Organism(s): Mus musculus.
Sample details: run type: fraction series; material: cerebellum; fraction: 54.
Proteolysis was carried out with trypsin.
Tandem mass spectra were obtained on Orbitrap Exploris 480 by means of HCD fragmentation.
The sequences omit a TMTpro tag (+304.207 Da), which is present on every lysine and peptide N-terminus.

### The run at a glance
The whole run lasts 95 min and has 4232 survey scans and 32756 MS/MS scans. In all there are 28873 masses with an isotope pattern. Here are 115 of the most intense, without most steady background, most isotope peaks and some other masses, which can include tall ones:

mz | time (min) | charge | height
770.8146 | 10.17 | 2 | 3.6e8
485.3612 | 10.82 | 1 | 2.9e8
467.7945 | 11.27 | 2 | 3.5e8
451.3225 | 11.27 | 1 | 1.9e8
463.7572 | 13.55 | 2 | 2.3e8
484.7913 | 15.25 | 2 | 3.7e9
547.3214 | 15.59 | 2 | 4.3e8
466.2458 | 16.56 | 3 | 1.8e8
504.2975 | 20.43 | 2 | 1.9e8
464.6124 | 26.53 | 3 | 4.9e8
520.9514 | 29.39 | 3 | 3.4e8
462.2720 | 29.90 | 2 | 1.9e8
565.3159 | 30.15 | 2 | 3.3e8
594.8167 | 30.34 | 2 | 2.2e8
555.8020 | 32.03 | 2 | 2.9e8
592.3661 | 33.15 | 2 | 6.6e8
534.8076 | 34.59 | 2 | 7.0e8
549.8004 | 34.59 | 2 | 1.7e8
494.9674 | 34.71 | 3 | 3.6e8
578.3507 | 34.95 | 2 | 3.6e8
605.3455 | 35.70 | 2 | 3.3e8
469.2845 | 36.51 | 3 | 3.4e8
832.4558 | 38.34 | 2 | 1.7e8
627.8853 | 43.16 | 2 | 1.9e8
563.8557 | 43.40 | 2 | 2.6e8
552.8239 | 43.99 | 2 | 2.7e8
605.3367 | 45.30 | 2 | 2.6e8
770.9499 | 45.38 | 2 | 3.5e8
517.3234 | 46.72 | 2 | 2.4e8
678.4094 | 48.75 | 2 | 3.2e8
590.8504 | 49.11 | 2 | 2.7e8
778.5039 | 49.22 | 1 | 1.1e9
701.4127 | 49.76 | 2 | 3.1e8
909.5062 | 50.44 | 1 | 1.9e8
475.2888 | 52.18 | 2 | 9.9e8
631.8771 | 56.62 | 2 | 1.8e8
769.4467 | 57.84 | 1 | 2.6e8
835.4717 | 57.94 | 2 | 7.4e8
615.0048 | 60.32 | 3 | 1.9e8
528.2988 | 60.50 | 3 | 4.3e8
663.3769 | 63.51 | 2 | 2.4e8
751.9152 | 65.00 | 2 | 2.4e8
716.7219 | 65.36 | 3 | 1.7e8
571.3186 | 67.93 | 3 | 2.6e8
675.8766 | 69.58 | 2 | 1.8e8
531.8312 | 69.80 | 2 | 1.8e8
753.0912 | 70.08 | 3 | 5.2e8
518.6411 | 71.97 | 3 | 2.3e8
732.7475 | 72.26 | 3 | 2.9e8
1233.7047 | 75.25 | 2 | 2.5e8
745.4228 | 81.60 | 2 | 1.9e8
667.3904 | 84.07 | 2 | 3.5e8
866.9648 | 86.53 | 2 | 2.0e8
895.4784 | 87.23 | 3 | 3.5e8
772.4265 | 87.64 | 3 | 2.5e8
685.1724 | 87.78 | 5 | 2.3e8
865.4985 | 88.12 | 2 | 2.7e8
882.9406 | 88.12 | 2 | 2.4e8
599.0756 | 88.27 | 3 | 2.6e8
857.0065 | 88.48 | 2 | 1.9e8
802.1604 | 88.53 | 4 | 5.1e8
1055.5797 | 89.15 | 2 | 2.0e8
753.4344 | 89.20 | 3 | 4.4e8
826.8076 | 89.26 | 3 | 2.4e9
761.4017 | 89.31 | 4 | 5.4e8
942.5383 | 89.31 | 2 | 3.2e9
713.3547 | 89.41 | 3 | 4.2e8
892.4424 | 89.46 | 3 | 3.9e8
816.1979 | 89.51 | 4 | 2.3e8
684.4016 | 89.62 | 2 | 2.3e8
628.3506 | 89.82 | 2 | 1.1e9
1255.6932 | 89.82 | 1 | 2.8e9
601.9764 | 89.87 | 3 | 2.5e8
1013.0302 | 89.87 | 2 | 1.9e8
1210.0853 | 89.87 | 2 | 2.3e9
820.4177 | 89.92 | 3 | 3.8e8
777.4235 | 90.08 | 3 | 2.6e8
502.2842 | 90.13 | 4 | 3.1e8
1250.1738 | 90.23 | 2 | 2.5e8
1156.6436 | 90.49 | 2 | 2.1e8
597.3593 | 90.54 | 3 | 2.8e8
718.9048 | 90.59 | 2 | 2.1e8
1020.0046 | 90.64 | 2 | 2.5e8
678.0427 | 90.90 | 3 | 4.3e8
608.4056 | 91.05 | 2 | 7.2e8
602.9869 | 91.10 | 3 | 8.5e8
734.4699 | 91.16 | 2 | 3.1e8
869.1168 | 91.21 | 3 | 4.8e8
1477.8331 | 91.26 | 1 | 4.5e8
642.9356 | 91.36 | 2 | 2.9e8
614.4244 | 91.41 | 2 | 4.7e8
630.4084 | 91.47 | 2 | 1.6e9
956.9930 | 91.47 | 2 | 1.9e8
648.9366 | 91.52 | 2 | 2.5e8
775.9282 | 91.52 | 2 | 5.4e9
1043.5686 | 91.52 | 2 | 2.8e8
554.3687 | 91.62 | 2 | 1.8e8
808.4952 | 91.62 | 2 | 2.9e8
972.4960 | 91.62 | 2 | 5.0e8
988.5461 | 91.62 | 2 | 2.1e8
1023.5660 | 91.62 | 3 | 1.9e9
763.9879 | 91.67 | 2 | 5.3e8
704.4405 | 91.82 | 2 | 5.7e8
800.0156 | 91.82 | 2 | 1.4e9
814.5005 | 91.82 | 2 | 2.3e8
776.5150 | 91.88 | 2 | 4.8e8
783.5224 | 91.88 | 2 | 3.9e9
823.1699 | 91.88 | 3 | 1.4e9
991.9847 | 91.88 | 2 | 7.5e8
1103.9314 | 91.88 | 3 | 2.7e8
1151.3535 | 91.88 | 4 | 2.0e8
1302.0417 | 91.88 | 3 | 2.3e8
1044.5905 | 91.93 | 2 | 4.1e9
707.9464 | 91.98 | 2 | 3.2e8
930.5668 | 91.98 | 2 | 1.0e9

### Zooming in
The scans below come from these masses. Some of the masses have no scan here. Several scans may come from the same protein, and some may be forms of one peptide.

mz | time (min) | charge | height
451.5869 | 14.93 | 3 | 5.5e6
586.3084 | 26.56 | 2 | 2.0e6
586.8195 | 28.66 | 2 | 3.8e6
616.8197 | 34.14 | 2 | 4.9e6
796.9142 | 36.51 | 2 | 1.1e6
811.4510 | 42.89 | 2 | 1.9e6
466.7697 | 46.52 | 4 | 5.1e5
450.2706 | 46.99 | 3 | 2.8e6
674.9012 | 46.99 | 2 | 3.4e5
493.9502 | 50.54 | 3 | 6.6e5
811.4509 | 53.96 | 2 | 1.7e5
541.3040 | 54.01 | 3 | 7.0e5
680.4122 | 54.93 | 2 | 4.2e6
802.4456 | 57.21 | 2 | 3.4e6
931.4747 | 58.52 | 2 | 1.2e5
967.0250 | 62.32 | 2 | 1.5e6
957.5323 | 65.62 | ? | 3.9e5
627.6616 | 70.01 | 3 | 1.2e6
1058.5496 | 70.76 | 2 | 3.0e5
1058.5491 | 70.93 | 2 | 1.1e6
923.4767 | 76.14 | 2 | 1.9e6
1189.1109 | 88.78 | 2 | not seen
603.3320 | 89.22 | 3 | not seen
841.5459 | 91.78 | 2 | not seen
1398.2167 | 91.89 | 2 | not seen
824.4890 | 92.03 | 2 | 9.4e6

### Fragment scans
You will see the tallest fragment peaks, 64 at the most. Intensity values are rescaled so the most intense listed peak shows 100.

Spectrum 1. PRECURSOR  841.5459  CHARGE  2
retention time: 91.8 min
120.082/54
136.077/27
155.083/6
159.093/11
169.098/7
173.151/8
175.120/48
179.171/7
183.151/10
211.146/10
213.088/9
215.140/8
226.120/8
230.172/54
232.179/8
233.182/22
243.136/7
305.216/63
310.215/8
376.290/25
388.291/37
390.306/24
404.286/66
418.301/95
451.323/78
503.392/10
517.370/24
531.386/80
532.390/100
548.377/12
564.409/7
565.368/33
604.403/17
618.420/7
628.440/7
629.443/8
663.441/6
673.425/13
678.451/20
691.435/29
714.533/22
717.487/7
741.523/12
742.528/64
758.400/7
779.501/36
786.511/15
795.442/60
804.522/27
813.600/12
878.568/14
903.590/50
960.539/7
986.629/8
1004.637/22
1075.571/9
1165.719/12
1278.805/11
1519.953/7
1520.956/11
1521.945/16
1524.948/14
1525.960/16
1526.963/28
Candidates:
#1 VLSSLVTLNK: 0.99
Source protein: Rho guanine nucleotide exchange factor 7 (Arhgef7, Q9ES28)
Assigned peaks:
305.216  whole tag
376.290  a1
404.286  b1
451.323  y1
517.370  b2
565.368  y2
604.403  b3
663.441  a4
673.425  b4-18
678.451  y3
691.435  b4
779.501  y4
786.511  b5-18
804.522  b5
878.568  y5
903.590  b6
986.629  b7-18
1004.637  b7
1165.719  y8
1278.805  y9

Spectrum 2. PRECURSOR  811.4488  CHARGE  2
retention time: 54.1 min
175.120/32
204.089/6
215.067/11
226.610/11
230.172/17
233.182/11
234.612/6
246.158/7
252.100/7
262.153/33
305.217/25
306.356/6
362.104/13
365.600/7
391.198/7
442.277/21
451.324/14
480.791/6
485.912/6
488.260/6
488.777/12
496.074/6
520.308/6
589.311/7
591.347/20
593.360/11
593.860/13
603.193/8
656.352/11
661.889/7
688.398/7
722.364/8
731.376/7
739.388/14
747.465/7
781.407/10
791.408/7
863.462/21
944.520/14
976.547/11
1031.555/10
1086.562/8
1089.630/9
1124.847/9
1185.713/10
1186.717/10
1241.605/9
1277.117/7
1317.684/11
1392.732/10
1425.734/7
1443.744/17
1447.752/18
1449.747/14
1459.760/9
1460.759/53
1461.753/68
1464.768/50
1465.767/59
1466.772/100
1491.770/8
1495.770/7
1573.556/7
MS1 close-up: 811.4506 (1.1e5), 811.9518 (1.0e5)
Candidates:
#1 SQASGQLLAAESR: 0.99
Source protein: Hamartin (Tsc1, Q9EP53)
Assigned peaks:
175.120  y1
262.153  y2
305.217  whole tag
391.198  y3
520.308  b2
591.347  b3
863.462  b6
944.520  y9
976.547  b7
1031.555  y10
1089.630  b8

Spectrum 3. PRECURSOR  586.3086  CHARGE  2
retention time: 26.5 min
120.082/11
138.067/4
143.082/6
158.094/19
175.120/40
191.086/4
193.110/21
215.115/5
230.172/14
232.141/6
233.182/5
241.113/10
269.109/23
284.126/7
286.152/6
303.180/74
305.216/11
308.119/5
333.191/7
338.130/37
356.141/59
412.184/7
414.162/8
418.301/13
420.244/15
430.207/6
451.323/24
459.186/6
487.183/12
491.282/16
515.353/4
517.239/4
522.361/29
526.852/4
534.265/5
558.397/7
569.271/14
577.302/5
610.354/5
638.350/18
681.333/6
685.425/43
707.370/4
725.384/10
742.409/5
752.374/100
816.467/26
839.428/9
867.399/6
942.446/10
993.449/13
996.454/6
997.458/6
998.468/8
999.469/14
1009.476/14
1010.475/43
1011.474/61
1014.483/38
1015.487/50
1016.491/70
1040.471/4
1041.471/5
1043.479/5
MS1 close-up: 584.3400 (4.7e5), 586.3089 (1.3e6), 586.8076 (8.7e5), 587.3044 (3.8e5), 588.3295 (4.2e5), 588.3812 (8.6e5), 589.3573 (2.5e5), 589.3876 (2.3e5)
Candidates:
#1 DAFSNTGR: 0.99
Source protein: Translation initiation factor IF-3, mitochondrial (Mtif3, Q9CZD5)
Assigned peaks:
120.082  immonium F
158.094  y1-17
175.120  y1
215.115  y2-17
232.141  y2
305.216  whole tag
333.191  y3
420.244  b1
430.207  y4-17
491.282  b2
517.239  y5-17
534.265  y5
577.302  prec-18^2
610.354  a3
638.350  b3
681.333  y6
707.370  b4-18
725.384  b4
752.374  y7
839.428  b5

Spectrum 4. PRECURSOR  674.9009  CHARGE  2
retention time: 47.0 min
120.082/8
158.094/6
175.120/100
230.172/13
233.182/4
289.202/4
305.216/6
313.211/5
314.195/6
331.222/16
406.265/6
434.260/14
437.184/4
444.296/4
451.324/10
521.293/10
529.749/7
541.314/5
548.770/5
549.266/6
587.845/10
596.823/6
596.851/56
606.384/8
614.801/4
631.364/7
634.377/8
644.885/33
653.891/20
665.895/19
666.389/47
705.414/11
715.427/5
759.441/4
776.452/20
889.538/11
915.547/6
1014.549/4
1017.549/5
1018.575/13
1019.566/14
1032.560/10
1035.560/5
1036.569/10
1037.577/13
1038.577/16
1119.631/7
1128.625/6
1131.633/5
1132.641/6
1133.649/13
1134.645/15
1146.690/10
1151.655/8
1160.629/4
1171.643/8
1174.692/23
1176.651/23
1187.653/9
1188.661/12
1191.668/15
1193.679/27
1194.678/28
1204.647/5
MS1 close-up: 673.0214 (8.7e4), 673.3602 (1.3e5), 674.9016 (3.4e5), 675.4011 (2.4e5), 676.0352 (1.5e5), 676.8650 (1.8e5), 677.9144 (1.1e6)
Candidates:
#1 ESLAAIERR: 0.99
Source protein: Sodium channel protein type 1 subunit alpha (Scn1a, A2APX8)
Assigned peaks:
158.094  y1-17
175.120  y1
305.216  whole tag
313.211  y2-18
314.195  y2-17
331.222  y2
406.265  a1
434.260  b1
521.293  b2
587.845  b8^2
606.384  a3
634.377  b3
665.895  prec-18^2
666.389  prec-17^2
705.414  b4
715.427  y6
776.452  b5
889.538  b6
915.547  y8
1018.575  b7
1146.690  a8
1174.692  b8

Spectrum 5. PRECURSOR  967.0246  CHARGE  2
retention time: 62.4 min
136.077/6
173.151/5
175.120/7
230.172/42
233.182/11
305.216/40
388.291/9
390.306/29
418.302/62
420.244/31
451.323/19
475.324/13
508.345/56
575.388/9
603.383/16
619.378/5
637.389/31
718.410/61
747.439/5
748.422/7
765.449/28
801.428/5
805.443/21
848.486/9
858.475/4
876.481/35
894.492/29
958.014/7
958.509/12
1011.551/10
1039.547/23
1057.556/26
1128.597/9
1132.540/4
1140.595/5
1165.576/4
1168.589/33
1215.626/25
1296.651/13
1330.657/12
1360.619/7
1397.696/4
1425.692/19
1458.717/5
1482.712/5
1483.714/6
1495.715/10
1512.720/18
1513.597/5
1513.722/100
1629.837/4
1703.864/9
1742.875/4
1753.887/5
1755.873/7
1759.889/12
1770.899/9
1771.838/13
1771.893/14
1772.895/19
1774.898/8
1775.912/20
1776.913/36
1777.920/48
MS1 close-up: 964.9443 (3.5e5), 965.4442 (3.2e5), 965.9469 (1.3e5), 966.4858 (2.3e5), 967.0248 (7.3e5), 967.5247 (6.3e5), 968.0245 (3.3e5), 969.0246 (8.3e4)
Candidates:
#1 IGQDSAYEQEGK: 0.90
Source protein: Metabotropic glutamate receptor 4 (Grm4, Q68EF4)
Assigned peaks:
136.077  immonium Y
305.216  whole tag
390.306  a1
418.302  b1
451.323  y1
475.324  b2
508.345  y2
575.388  a3
603.383  b3
619.378  y3-18
637.389  y3
718.410  b4
747.439  y4-18
748.422  y4-17
765.449  y4
805.443  b5
848.486  a6
858.475  b6-18
876.481  b6
894.492  y5
958.014  prec-18^2
958.509  prec-17^2
1011.551  a7
1039.547  b7
1057.556  y6
1128.597  y7
1140.595  a8
1168.589  b8
1215.626  y8
1296.651  b9
1330.657  y9
1397.696  a10
1425.692  b10
1458.717  y10
1482.712  b11
1483.714  b11 13C

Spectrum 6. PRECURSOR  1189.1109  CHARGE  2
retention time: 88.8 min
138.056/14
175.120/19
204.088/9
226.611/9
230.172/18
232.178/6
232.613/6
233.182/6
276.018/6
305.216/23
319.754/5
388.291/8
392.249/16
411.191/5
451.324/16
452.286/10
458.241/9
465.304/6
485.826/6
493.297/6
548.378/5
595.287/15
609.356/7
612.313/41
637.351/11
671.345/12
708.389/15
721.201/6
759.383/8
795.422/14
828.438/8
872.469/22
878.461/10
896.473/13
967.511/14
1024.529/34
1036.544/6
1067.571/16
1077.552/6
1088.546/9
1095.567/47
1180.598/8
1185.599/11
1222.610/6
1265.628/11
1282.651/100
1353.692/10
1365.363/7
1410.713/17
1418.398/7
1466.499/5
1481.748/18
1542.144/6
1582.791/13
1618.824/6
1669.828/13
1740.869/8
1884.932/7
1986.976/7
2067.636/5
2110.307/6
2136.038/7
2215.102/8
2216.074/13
Candidates:
#1 STGSASTAGAPPSELFPGPGER: 0.99
Source protein: SRC kinase signaling inhibitor 1 (Srcin1, Q9QWI6)
Assigned peaks:
175.120  y1
305.216  whole tag
392.249  b1
411.191  int(PPSE)
458.241  y4
465.304  a2
493.297  b2
595.287  y6-17
609.356  a4
612.313  y6
637.351  b4
671.345  int(PPSELF)
708.389  b5
759.383  y7
795.422  b6
872.469  y8
878.461  b7-18
896.473  b7
967.511  b8
1024.529  b9
1067.571  a10
1077.552  b10-18
1088.546  y10
1095.567  b10
1180.598  prec-17^2
1185.599  y11
1265.628  y12-17
1282.651  y12
1353.692  y13
1410.713  y14
1481.748  y15
1582.791  y16
1618.824  b15
1669.828  y17
1740.869  y18
1884.932  y20

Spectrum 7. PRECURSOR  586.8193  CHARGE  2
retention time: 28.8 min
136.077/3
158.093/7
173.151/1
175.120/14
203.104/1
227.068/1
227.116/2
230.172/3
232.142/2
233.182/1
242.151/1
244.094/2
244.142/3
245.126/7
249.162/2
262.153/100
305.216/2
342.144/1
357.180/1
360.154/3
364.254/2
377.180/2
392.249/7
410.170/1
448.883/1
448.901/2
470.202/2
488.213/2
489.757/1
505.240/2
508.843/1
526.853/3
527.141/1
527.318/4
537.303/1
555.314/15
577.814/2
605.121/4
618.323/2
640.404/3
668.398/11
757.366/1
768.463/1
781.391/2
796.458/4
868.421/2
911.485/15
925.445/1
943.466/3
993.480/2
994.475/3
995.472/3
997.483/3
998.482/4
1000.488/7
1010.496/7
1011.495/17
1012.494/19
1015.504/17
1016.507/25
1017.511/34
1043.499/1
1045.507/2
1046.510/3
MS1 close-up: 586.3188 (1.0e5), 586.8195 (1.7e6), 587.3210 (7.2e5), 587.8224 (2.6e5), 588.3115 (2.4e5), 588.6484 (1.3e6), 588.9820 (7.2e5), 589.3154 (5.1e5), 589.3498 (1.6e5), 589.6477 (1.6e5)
Candidates:
#1 SYIQDSR: 0.50
#2 SYLQDSR: 0.50
I/L variants: identical fragment masses.
Source protein: Sodium channel protein type 1 subunit alpha (Scn1a, A2APX8) (or a close relative)
Assigned peaks (best match):
136.077  immonium Y
158.093  y1-17
175.120  y1
242.151  int(IQ)
244.094  int(QD)
244.142  y2-18
245.126  y2-17
262.153  y2
305.216  whole tag
357.180  int(IQD)
360.154  y3-17
364.254  a1
377.180  y3
392.249  b1
488.213  y4-17
505.240  y4
527.318  a2
537.303  b2-18
555.314  b2
577.814  prec-18^2
618.323  y5
640.404  a3
668.398  b3
768.463  a4
781.391  y6
796.458  b4
911.485  b5

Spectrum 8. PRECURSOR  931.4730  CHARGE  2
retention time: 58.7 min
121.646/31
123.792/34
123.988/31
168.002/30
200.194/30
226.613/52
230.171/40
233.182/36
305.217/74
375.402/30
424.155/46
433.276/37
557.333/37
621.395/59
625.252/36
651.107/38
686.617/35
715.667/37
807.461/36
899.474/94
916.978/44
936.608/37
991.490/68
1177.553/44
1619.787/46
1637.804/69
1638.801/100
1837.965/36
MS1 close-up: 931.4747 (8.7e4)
Candidates:
#1 QNWEEADSM(+15.99)K: 0.90
Source protein: TNF receptor-associated factor 3 (Traf3, Q60803)
Assigned peaks:
305.217  whole tag
433.276  b1
991.490  b5
1177.553  b7

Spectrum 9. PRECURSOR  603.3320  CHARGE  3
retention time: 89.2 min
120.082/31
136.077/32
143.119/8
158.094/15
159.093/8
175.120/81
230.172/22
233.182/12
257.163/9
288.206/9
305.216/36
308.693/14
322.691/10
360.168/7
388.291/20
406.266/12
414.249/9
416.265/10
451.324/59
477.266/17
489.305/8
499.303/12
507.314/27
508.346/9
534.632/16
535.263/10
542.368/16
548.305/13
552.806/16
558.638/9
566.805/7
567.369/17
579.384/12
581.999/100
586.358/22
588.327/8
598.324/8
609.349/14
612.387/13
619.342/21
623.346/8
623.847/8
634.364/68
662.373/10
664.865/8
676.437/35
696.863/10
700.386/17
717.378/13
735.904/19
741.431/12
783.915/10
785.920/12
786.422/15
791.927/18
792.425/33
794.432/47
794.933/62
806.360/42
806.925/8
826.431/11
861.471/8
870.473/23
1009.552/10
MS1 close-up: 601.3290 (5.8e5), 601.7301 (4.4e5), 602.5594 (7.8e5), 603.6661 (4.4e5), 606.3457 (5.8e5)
Candidates:
#1 GDAAVREELM(+15.99)AAVR: 0.99
Source protein: 26S proteasome non-ATPase regulatory subunit 6 (Psmd6, Q99JI4)
Assigned peaks:
158.094  y1-17
175.120  y1
257.163  y2-17
305.216  whole tag
416.265  y4
477.266  b2
499.303  y5-64
548.305  b3
566.805  b8^2
581.999  prec-64^3
612.387  y6-64
619.342  b4
623.346  b9^2
623.847  b9^2 13C
696.863  b10^2
741.431  y7-64
870.473  y8-64

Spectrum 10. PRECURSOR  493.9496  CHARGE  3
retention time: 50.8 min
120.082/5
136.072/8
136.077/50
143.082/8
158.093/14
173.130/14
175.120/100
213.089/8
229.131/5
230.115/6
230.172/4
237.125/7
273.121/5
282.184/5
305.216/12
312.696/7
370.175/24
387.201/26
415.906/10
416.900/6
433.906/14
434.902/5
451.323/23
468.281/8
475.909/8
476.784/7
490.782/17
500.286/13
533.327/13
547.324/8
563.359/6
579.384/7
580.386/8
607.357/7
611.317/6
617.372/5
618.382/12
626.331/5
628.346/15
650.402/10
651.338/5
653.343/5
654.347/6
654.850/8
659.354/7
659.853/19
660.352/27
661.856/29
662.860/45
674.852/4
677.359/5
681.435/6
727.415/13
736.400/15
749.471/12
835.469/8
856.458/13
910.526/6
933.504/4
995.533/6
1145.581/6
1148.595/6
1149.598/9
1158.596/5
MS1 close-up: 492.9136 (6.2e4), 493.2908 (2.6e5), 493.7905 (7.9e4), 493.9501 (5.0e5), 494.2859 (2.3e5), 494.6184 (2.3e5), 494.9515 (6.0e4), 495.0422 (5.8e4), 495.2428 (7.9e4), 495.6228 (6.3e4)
Candidates:
#1 YREVQLPDR: 0.99
Source protein: Insulin-degrading enzyme (Ide, Q9JHR7)
Assigned peaks:
136.077  immonium Y
158.093  y1-17
175.120  y1
213.089  int(PD)
273.121  y2-17
305.216  whole tag
312.696  b2^2
370.175  y3-17
387.201  y3
468.281  b1
490.782  b5^2
500.286  y4
547.324  b6^2
607.357  b2-17
611.317  y5-17
628.346  y5
727.415  y6
736.400  b3-17
835.469  b4-17
856.458  y7
995.533  y8-17

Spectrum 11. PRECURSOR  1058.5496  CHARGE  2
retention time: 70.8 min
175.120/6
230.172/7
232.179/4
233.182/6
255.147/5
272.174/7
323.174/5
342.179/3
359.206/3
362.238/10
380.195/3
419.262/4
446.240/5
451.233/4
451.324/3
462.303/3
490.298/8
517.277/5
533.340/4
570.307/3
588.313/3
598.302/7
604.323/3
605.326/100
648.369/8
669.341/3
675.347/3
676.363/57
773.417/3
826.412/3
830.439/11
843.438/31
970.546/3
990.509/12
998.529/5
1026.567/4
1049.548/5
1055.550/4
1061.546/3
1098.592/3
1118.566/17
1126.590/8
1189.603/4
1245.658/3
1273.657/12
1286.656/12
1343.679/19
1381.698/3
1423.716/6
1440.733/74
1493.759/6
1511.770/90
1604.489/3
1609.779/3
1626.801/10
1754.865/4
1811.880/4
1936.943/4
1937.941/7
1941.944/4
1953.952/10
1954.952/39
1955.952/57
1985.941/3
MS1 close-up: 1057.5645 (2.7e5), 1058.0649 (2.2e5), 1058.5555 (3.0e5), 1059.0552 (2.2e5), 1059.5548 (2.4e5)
Candidates:
#1 GGADAPGPAGAFPASAASSPR: 0.99
Source protein: Growth arrest-specific protein 1 (Gas1, Q01721)
Assigned peaks:
175.120  y1
255.147  y2-17
272.174  y2
323.174  int(APGP)
342.179  y3-17
359.206  y3
362.238  b1
380.195  int(PGPAG)
419.262  b2
446.240  y4
451.233  int(PGPAGA)
462.303  a3
490.298  b3
517.277  y5
570.307  y6-18
588.313  y6
605.326  b4
648.369  a5
675.347  y7
676.363  b5
773.417  b6
826.412  y9-17
830.439  b7
843.438  y9
990.509  y10
998.529  b9
1049.548  prec-18^2
1055.550  b10
1061.546  y11
1098.592  a11
1118.566  y12
1126.590  b11
1189.603  y13
1245.658  a12
1273.657  b12
1286.656  y14
1343.679  y15
1440.733  y16
1493.759  y17-18
1511.770  y17
1609.779  y18-17
1626.801  y18
1754.865  y20

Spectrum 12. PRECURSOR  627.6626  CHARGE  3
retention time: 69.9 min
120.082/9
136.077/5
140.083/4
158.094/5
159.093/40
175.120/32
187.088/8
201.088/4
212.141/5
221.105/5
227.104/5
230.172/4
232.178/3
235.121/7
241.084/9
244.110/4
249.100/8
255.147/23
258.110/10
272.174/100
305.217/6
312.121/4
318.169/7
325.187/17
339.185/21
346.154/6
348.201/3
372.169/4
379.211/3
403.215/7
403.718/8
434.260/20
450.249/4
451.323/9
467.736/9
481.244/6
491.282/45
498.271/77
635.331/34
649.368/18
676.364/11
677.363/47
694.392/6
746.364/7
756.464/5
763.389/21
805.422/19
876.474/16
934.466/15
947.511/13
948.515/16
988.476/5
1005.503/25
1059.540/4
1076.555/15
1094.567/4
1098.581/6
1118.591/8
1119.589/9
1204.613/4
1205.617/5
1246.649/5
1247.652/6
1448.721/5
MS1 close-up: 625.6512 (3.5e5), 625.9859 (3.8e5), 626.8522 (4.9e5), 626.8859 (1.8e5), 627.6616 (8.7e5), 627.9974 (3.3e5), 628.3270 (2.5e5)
Candidates:
#1 EGWQEALQHPEPR: 0.99
Source protein: Unconventional myosin-XVI (Myo16, Q5DU14)
Assigned peaks:
158.094  y1-17
159.093  immonium W
175.120  y1
201.088  int(EA)
227.104  int(PE)
235.121  int(HP)
244.110  int(GW)
255.147  y2-17
258.110  int(QE)
272.174  y2
305.217  whole tag
318.169  y5^2
372.169  int(GWQ)
379.211  int(LQH)
434.260  b1
450.249  int(ALQH)
481.244  y4-17
491.282  b2
498.271  y4
635.331  y5
649.368  a3
677.363  b3
746.364  y6-17
763.389  y6
805.422  b4
876.474  y7
934.466  b5
947.511  y8
988.476  b6-17
1005.503  b6
1076.555  y9
1118.591  b7
1119.589  b7 13C
1204.613  y10
1205.617  y10 13C
1246.649  b8
1247.652  b8 13C

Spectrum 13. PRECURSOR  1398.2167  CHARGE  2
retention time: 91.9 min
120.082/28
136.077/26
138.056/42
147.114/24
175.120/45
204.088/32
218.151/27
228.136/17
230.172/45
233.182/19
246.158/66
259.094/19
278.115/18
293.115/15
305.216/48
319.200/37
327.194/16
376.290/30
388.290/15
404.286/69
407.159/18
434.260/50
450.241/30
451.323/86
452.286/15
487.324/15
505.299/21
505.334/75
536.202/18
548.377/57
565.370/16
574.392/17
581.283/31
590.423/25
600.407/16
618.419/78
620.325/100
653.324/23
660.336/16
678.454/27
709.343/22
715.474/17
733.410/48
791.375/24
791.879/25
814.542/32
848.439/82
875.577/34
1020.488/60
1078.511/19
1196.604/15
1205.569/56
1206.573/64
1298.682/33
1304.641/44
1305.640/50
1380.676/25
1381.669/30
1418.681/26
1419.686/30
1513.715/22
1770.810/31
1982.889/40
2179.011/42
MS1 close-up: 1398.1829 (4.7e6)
Candidates:
#1 VTLPVPDQEGQEEFYVLGEDAR: 0.90
Source protein: UBX domain-containing protein 6 (Ubxn6, Q99PL6)
Assigned peaks:
120.082  immonium F
136.077  immonium Y
175.120  y1
246.158  y2
305.216  whole tag
376.290  a1
404.286  b1
487.324  b2-18
505.334  b2
590.423  a3
600.407  b3-18
618.419  b3
660.336  y6
715.474  b4
814.542  b5

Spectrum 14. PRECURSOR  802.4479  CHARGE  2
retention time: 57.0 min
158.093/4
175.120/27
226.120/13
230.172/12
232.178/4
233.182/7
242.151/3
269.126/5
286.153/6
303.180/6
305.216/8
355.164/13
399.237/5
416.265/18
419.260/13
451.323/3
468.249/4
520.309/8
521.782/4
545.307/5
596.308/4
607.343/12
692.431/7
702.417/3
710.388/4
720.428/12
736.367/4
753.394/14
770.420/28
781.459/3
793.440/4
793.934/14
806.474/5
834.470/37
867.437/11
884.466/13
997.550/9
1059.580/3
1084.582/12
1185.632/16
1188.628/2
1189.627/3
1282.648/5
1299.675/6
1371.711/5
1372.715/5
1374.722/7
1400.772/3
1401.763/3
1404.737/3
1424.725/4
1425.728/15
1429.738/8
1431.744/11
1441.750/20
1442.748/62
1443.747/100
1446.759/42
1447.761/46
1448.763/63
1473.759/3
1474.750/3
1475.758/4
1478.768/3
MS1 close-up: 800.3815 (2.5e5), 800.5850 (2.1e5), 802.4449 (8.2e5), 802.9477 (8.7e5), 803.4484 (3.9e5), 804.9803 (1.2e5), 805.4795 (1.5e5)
Candidates:
#1 NTSLNPQELQR: 0.99
Source protein: RanBP-type and C3HC4-type zinc finger-containing protein 1 (Rbck1, Q9WUB0)
Assigned peaks:
158.093  y1-17
175.120  y1
286.153  y2-17
303.180  y2
305.216  whole tag
355.164  int(PQE)
399.237  y3-17
416.265  y3
419.260  b1
468.249  int(PQEL)
520.309  b2
545.307  y4
596.308  int(PQELQ)
607.343  b3
692.431  a4
702.417  b4-18
720.428  b4
753.394  y6-17
770.420  y6
793.440  prec-18^2
793.934  prec-17^2
806.474  a5
834.470  b5
867.437  y7-17
884.466  y7
997.550  y8
1059.580  b7
1084.582  y9
1185.632  y10
1188.628  b8
1189.627  b8 13C

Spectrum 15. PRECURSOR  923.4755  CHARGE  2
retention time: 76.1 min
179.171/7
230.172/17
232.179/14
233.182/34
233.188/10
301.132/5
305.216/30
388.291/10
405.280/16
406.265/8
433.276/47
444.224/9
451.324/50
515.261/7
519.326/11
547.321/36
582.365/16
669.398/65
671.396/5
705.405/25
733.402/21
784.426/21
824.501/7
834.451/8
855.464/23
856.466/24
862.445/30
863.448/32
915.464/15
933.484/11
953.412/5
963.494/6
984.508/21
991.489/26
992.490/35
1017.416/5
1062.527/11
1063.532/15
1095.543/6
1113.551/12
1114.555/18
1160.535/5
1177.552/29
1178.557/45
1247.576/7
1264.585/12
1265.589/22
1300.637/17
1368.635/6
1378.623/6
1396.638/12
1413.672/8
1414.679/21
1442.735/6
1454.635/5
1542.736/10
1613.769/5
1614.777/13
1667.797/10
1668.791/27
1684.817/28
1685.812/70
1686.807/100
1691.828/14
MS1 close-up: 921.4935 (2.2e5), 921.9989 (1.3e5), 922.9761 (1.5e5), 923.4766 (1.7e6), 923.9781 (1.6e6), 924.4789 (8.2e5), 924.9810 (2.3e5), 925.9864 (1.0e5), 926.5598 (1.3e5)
Compared with scan 8, this peptide measures about 15.99 Da lighter. The peaks in common include that scan's b1, b5 and b7.
Candidates:
#1 QNWEEADSMK: 0.99
Source protein: TNF receptor-associated factor 3 (Traf3, Q60803)
Assigned peaks:
301.132  int(NW)
305.216  whole tag
405.280  a1
433.276  b1
451.324  y1
519.326  a2
547.321  b2
582.365  y2
669.398  y3
705.405  a3
733.402  b3
784.426  y4
834.451  a4
855.464  y5
856.466  y5 13C
862.445  b4
863.448  b4 13C
963.494  a5
984.508  y6
991.489  b5
1062.527  b6
1095.543  y7-18
1113.551  y7
1160.535  b7-17
1177.552  b7
1264.585  b8
1396.638  y9-17
1413.672  y9

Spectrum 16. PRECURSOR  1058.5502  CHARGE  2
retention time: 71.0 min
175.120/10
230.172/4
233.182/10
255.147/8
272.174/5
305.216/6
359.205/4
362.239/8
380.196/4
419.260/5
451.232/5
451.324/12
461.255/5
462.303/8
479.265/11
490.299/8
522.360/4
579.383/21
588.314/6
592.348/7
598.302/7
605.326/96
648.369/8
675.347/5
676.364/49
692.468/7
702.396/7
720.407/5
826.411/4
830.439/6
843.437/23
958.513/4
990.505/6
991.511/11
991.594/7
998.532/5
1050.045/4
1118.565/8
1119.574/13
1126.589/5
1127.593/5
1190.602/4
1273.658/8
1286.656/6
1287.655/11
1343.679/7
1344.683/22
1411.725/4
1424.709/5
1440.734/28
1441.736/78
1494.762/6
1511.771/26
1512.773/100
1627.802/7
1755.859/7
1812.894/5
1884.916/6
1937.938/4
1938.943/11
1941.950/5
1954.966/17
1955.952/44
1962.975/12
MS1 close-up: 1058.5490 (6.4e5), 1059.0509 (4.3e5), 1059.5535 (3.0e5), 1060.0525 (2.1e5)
Same precursor as scan 11 and at about the same time. Recurring here: scan 11's y7, y9, y10, y12, y14, y15, y16 and y17.
Candidates:
#1 GGADAPGPAGAFPASAASSPR: 0.99
Source protein: Growth arrest-specific protein 1 (Gas1, Q01721)
Assigned peaks:
175.120  y1
255.147  y2-17
272.174  y2
305.216  whole tag
359.205  y3
362.239  b1
380.196  int(PGPAG)
419.260  b2
451.232  int(PGPAGA)
462.303  a3
490.299  b3
588.314  y6
605.326  b4
648.369  a5
675.347  y7
676.364  b5
826.411  y9-17
830.439  b7
843.437  y9
990.505  y10
998.532  b9
1118.565  y12
1126.589  b11
1127.593  b11 13C
1273.658  b12
1286.656  y14
1343.679  y15
1440.734  y16
1511.771  y17

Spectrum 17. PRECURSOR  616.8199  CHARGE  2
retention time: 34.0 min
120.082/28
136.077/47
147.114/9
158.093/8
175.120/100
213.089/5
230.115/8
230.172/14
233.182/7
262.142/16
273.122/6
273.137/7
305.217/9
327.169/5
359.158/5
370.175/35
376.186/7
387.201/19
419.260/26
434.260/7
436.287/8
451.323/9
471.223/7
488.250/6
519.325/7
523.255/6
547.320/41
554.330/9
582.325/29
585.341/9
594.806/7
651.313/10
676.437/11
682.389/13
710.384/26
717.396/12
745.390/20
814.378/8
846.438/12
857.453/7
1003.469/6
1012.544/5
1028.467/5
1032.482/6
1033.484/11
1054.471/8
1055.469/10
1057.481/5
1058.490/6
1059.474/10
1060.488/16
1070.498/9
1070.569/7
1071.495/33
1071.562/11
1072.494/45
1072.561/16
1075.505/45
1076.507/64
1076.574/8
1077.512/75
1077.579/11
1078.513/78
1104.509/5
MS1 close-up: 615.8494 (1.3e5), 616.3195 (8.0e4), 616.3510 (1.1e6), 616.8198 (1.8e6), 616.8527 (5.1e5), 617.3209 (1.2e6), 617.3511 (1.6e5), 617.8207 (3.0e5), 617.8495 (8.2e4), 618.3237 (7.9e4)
Candidates:
#1 NYYTPDR: 0.99
Source protein: Mitochondrial-processing peptidase subunit alpha (Pmpca, Q9DC61)
Assigned peaks:
136.077  immonium Y
158.093  y1-17
175.120  y1
273.122  y2-17
305.217  whole tag
370.175  y3-17
387.201  y3
419.260  b1
471.223  y4-17
488.250  y4
554.330  a2
582.325  b2
651.313  y5
717.396  a3
745.390  b3
814.378  y6
846.438  b4

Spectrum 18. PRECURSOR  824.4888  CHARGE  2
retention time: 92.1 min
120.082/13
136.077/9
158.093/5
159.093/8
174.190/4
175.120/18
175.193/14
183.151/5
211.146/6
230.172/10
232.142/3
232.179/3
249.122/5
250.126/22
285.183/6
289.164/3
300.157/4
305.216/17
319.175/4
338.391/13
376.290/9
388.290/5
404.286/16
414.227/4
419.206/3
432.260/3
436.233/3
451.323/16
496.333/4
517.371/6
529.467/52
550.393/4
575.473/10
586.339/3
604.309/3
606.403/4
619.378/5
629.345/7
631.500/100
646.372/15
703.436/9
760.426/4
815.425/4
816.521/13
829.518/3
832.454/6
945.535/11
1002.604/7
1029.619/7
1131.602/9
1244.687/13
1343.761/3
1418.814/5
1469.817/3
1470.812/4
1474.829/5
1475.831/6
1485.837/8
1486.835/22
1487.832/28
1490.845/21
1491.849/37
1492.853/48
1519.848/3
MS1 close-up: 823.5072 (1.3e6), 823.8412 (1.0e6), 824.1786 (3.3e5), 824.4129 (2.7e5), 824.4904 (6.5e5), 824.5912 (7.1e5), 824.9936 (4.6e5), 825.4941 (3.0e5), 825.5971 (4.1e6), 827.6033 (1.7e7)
Candidates:
#1 VLGELWPLFGGR: 0.99
Source protein: ATP-binding cassette sub-family D member 3 (Abcd3, P55096)
Assigned peaks:
120.082  immonium F
158.093  y1-17
159.093  immonium W
175.120  y1
232.142  y2
289.164  y3
300.157  int(LGE)
305.216  whole tag
376.290  a1
404.286  b1
419.206  y4-17
436.233  y4
517.371  b2
629.345  y6-17
646.372  y6
703.436  b4
815.425  y7-17
816.521  b5
832.454  y7
945.535  y8
1002.604  b6
1131.602  y10
1244.687  y11

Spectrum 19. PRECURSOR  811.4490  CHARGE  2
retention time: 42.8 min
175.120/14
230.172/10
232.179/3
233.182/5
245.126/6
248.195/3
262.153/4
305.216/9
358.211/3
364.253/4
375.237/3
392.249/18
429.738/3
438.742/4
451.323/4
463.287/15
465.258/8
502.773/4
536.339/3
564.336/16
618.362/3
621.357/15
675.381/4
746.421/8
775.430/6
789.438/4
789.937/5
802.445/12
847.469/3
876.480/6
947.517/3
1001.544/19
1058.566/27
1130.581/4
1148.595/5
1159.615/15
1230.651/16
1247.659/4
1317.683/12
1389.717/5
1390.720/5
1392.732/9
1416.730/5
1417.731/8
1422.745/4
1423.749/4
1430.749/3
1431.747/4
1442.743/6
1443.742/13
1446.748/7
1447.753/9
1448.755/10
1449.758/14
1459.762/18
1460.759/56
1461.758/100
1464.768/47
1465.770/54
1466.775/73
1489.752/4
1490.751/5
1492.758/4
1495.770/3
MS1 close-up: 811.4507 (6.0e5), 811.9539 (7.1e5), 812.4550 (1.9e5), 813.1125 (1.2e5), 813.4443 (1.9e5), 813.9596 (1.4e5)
Candidates:
#1 SATGPGTAGGSVISR: 0.99
Source protein: Zinc finger protein 687 (Znf687, Q9D2D7)
Assigned peaks:
175.120  y1
245.126  y2-17
262.153  y2
305.216  whole tag
358.211  y3-17
364.253  a1
375.237  y3
392.249  b1
463.287  b2
536.339  a3
564.336  b3
618.362  y6
621.357  b4
675.381  y7
746.421  y8
775.430  b6
802.445  prec-18^2
847.469  y9
876.480  b7
947.517  b8
1001.544  y11
1058.566  y12
1130.581  b11-18
1148.595  b11
1159.615  y13
1230.651  y14
1247.659  b12

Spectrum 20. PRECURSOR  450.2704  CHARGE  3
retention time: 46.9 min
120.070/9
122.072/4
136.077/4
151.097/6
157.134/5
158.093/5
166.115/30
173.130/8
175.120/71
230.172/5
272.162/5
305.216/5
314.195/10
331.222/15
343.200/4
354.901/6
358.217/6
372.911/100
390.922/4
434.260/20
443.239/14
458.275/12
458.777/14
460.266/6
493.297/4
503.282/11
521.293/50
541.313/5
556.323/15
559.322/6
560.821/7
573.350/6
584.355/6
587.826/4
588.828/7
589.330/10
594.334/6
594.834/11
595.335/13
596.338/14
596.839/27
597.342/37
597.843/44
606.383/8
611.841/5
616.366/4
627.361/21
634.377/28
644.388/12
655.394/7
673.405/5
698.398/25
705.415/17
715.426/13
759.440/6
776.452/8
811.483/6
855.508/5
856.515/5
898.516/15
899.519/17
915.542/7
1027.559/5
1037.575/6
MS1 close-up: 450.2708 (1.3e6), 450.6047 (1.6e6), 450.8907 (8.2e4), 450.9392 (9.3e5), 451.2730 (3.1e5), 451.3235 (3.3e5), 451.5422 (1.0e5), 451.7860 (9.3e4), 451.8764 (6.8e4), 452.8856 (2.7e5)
The same neutral mass as scan 4, in a different charge state and at about the same time. Shared peaks include that scan's b2, b3, b4, b5, y1, y2, y6 and y8.
Candidates:
#1 ESLAAIERR: 0.99
Source protein: Sodium channel protein type 1 subunit alpha (Scn1a, A2APX8)
Assigned peaks:
158.093  y1-17
166.115  y2^2
175.120  y1
272.162  int(SLA)
305.216  whole tag
314.195  y2-17
331.222  y2
343.200  int(SLAA)
358.217  y6^2
434.260  b1
443.239  y3-17
458.275  y8^2
460.266  y3
493.297  a2
503.282  b2-18
521.293  b2
556.323  y4-17
573.350  y4
606.383  a3
616.366  b3-18
627.361  y5-17
634.377  b3
644.388  y5
698.398  y6-17
705.415  b4
715.426  y6
776.452  b5
811.483  y7-17
898.516  y8-17
899.519  y8-17 13C
915.542  y8

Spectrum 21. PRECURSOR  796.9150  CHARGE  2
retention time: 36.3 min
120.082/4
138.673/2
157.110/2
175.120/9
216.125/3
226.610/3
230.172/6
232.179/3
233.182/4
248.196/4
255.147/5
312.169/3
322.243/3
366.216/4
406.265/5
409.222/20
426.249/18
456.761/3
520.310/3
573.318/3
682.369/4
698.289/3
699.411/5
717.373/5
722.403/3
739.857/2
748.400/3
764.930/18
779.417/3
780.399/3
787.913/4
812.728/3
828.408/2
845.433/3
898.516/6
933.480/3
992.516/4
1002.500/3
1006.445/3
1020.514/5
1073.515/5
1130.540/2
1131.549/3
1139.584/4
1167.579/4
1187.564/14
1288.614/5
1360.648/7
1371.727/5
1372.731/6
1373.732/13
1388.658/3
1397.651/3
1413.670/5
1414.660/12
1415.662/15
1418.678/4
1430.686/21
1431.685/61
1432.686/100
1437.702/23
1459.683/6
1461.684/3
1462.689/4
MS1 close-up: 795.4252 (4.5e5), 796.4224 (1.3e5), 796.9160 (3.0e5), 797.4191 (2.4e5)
Candidates:
#1 TGGGGNQGSFPGPR: 0.99
Source protein: Leucine zipper putative tumor suppressor 3 (Lzts3, A2AHG0)
Assigned peaks:
120.082  immonium F
157.110  y1-18
175.120  y1
255.147  y2-17
312.169  y3-17
406.265  b1
409.222  y4-17
426.249  y4
520.310  b3
573.318  y5
717.373  y7
748.400  b6
787.913  prec-18^2
828.408  y8-17
845.433  y8
933.480  b8
992.516  a9
1002.500  b9-18
1020.514  b9
1073.515  y11
1130.540  y12
1131.549  y12 13C
1139.584  a10
1167.579  b10
1187.564  y13

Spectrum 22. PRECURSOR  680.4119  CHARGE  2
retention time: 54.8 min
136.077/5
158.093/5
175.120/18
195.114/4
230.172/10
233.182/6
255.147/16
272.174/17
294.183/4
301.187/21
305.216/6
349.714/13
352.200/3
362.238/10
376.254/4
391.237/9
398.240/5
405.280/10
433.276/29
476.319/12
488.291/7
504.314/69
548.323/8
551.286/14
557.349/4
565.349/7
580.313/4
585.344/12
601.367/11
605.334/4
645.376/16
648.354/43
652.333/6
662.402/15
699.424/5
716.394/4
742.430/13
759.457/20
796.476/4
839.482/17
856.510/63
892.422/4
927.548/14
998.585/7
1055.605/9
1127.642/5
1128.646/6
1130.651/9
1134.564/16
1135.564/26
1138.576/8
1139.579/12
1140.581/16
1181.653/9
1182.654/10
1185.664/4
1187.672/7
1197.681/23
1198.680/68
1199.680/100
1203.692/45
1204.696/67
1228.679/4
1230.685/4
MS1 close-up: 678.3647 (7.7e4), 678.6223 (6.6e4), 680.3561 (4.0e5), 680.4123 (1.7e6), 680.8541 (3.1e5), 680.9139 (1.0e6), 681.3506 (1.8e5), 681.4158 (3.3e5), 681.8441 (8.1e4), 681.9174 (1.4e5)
Candidates:
#1 GAAPPPPPVPR: 0.99
Source protein: KH domain-containing, RNA-binding, signal transduction-associated protein 1 (Khdrbs1, Q60749)
Assigned peaks:
158.093  y1-17
175.120  y1
255.147  y2-17
272.174  y2
294.183  int(PPV)
305.216  whole tag
362.238  b1
391.237  int(PPPV)
405.280  a2
433.276  b2
476.319  a3
488.291  int(PPPPV)
504.314  b3
548.323  y5-17
565.349  y5
585.344  int(PPPPPV)
601.367  b4
645.376  y6-17
662.402  y6
742.430  y7-17
759.457  y7
839.482  y8-17
856.510  y8
927.548  y9
998.585  y10

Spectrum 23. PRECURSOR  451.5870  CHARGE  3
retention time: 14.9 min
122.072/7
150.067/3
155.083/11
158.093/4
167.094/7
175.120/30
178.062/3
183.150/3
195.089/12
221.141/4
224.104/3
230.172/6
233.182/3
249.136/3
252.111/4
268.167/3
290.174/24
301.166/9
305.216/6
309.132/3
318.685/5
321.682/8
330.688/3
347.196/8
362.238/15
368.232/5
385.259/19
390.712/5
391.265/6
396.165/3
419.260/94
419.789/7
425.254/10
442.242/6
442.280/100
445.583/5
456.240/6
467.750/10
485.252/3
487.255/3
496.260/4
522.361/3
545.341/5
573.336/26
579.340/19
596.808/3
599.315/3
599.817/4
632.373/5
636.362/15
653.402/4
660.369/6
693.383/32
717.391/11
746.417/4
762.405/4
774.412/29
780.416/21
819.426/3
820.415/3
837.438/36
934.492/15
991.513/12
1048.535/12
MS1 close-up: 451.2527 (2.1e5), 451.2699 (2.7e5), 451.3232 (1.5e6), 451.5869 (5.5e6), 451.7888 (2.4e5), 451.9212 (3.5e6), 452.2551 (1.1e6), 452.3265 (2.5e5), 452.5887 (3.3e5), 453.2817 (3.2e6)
Candidates:
#1 GGPGSGGHGPLR: 0.99
Source protein: Zinc finger protein 687 (Znf687, Q9D2D7)
Assigned peaks:
155.083  int(GP)
158.093  y1-17
167.094  int(GH-28)
175.120  y1
195.089  int(GH)
252.111  int(GGH)
268.167  int(GPL)
290.174  y5^2
305.216  whole tag
309.132  int(GGHG)
318.685  y6^2
347.196  y7^2
362.238  b1
368.232  y3-17
385.259  y3
390.712  y8^2
391.265  a2
419.260  b2
425.254  y4-17
442.280  y4
445.583  prec-18^3
456.240  b8^2
467.750  y10^2
487.255  y11-18^2
496.260  y11^2
545.341  a4
573.336  b4
579.340  y5
632.373  a5
636.362  y6
660.369  b5
693.383  y7
717.391  b6
746.417  a7
762.405  y8-18
774.412  b7
780.416  y8
819.426  y9-18
820.415  y9-17
837.438  y9
934.492  y10
991.513  y11

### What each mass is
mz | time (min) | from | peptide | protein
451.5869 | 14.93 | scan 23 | GGPGSGGHGPLR | Znf687
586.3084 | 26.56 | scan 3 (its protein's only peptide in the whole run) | DAFSNTGR | Mtif3 (rests on one peptide)
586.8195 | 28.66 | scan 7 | SYIQDSR (I or L uncertain) | Scn1a (or a close relative)
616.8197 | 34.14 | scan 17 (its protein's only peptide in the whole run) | NYYTPDR | Pmpca (rests on one peptide)
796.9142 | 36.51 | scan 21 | TGGGGNQGSFPGPR | Lzts3
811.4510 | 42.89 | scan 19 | SATGPGTAGGSVISR | Znf687
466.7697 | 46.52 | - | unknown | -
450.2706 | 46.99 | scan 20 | ESLAAIERR | Scn1a
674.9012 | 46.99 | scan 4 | ESLAAIERR | Scn1a
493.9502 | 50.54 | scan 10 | YREVQLPDR | Ide
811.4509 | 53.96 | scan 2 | SQASGQLLAAESR | Tsc1
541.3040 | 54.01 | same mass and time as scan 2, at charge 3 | SQASGQLLAAESR | Tsc1
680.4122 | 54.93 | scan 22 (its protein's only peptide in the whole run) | GAAPPPPPVPR | Khdrbs1 (rests on one peptide)
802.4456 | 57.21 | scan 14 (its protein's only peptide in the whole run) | NTSLNPQELQR | Rbck1 (rests on one peptide)
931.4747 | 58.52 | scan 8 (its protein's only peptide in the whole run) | QNWEEADSM(+15.99)K | Traf3 (rests on one peptide)
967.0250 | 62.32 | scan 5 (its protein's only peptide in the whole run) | IGQDSAYEQEGK | Grm4 (rests on one peptide)
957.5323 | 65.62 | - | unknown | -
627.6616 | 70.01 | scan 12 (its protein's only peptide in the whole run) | EGWQEALQHPEPR | Myo16 (rests on one peptide)
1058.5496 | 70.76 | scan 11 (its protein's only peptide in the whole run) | GGADAPGPAGAFPASAASSPR | Gas1 (rests on one peptide)
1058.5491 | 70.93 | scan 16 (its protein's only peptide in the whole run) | GGADAPGPAGAFPASAASSPR | Gas1 (rests on one peptide)
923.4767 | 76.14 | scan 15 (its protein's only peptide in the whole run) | QNWEEADSMK | Traf3 (rests on one peptide)
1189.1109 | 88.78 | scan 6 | STGSASTAGAPPSELFPGPGER | Srcin1
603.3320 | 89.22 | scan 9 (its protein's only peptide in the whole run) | GDAAVREELM(+15.99)AAVR | Psmd6 (rests on one peptide)
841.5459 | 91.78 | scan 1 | VLSSLVTLNK | Arhgef7
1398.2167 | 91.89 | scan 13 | VTLPVPDQEGQEEFYVLGEDAR | Ubxn6
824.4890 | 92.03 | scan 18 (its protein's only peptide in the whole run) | VLGELWPLFGGR | Abcd3 (rests on one peptide)

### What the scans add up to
- Scans 4, 7 and 20: 2 peptides of Sodium channel protein type 1 subunit alpha (Scn1a, A2APX8). These scans cover residues 20-28 and 316-322 of its 2009 residues. 1 of the peptides could also come from a close relative.
- Scans 19 and 23: 2 peptides of Zinc finger protein 687 (Znf687, Q9D2D7). These scans cover residues 478-492 and 1103-1114 of its 1237 residues.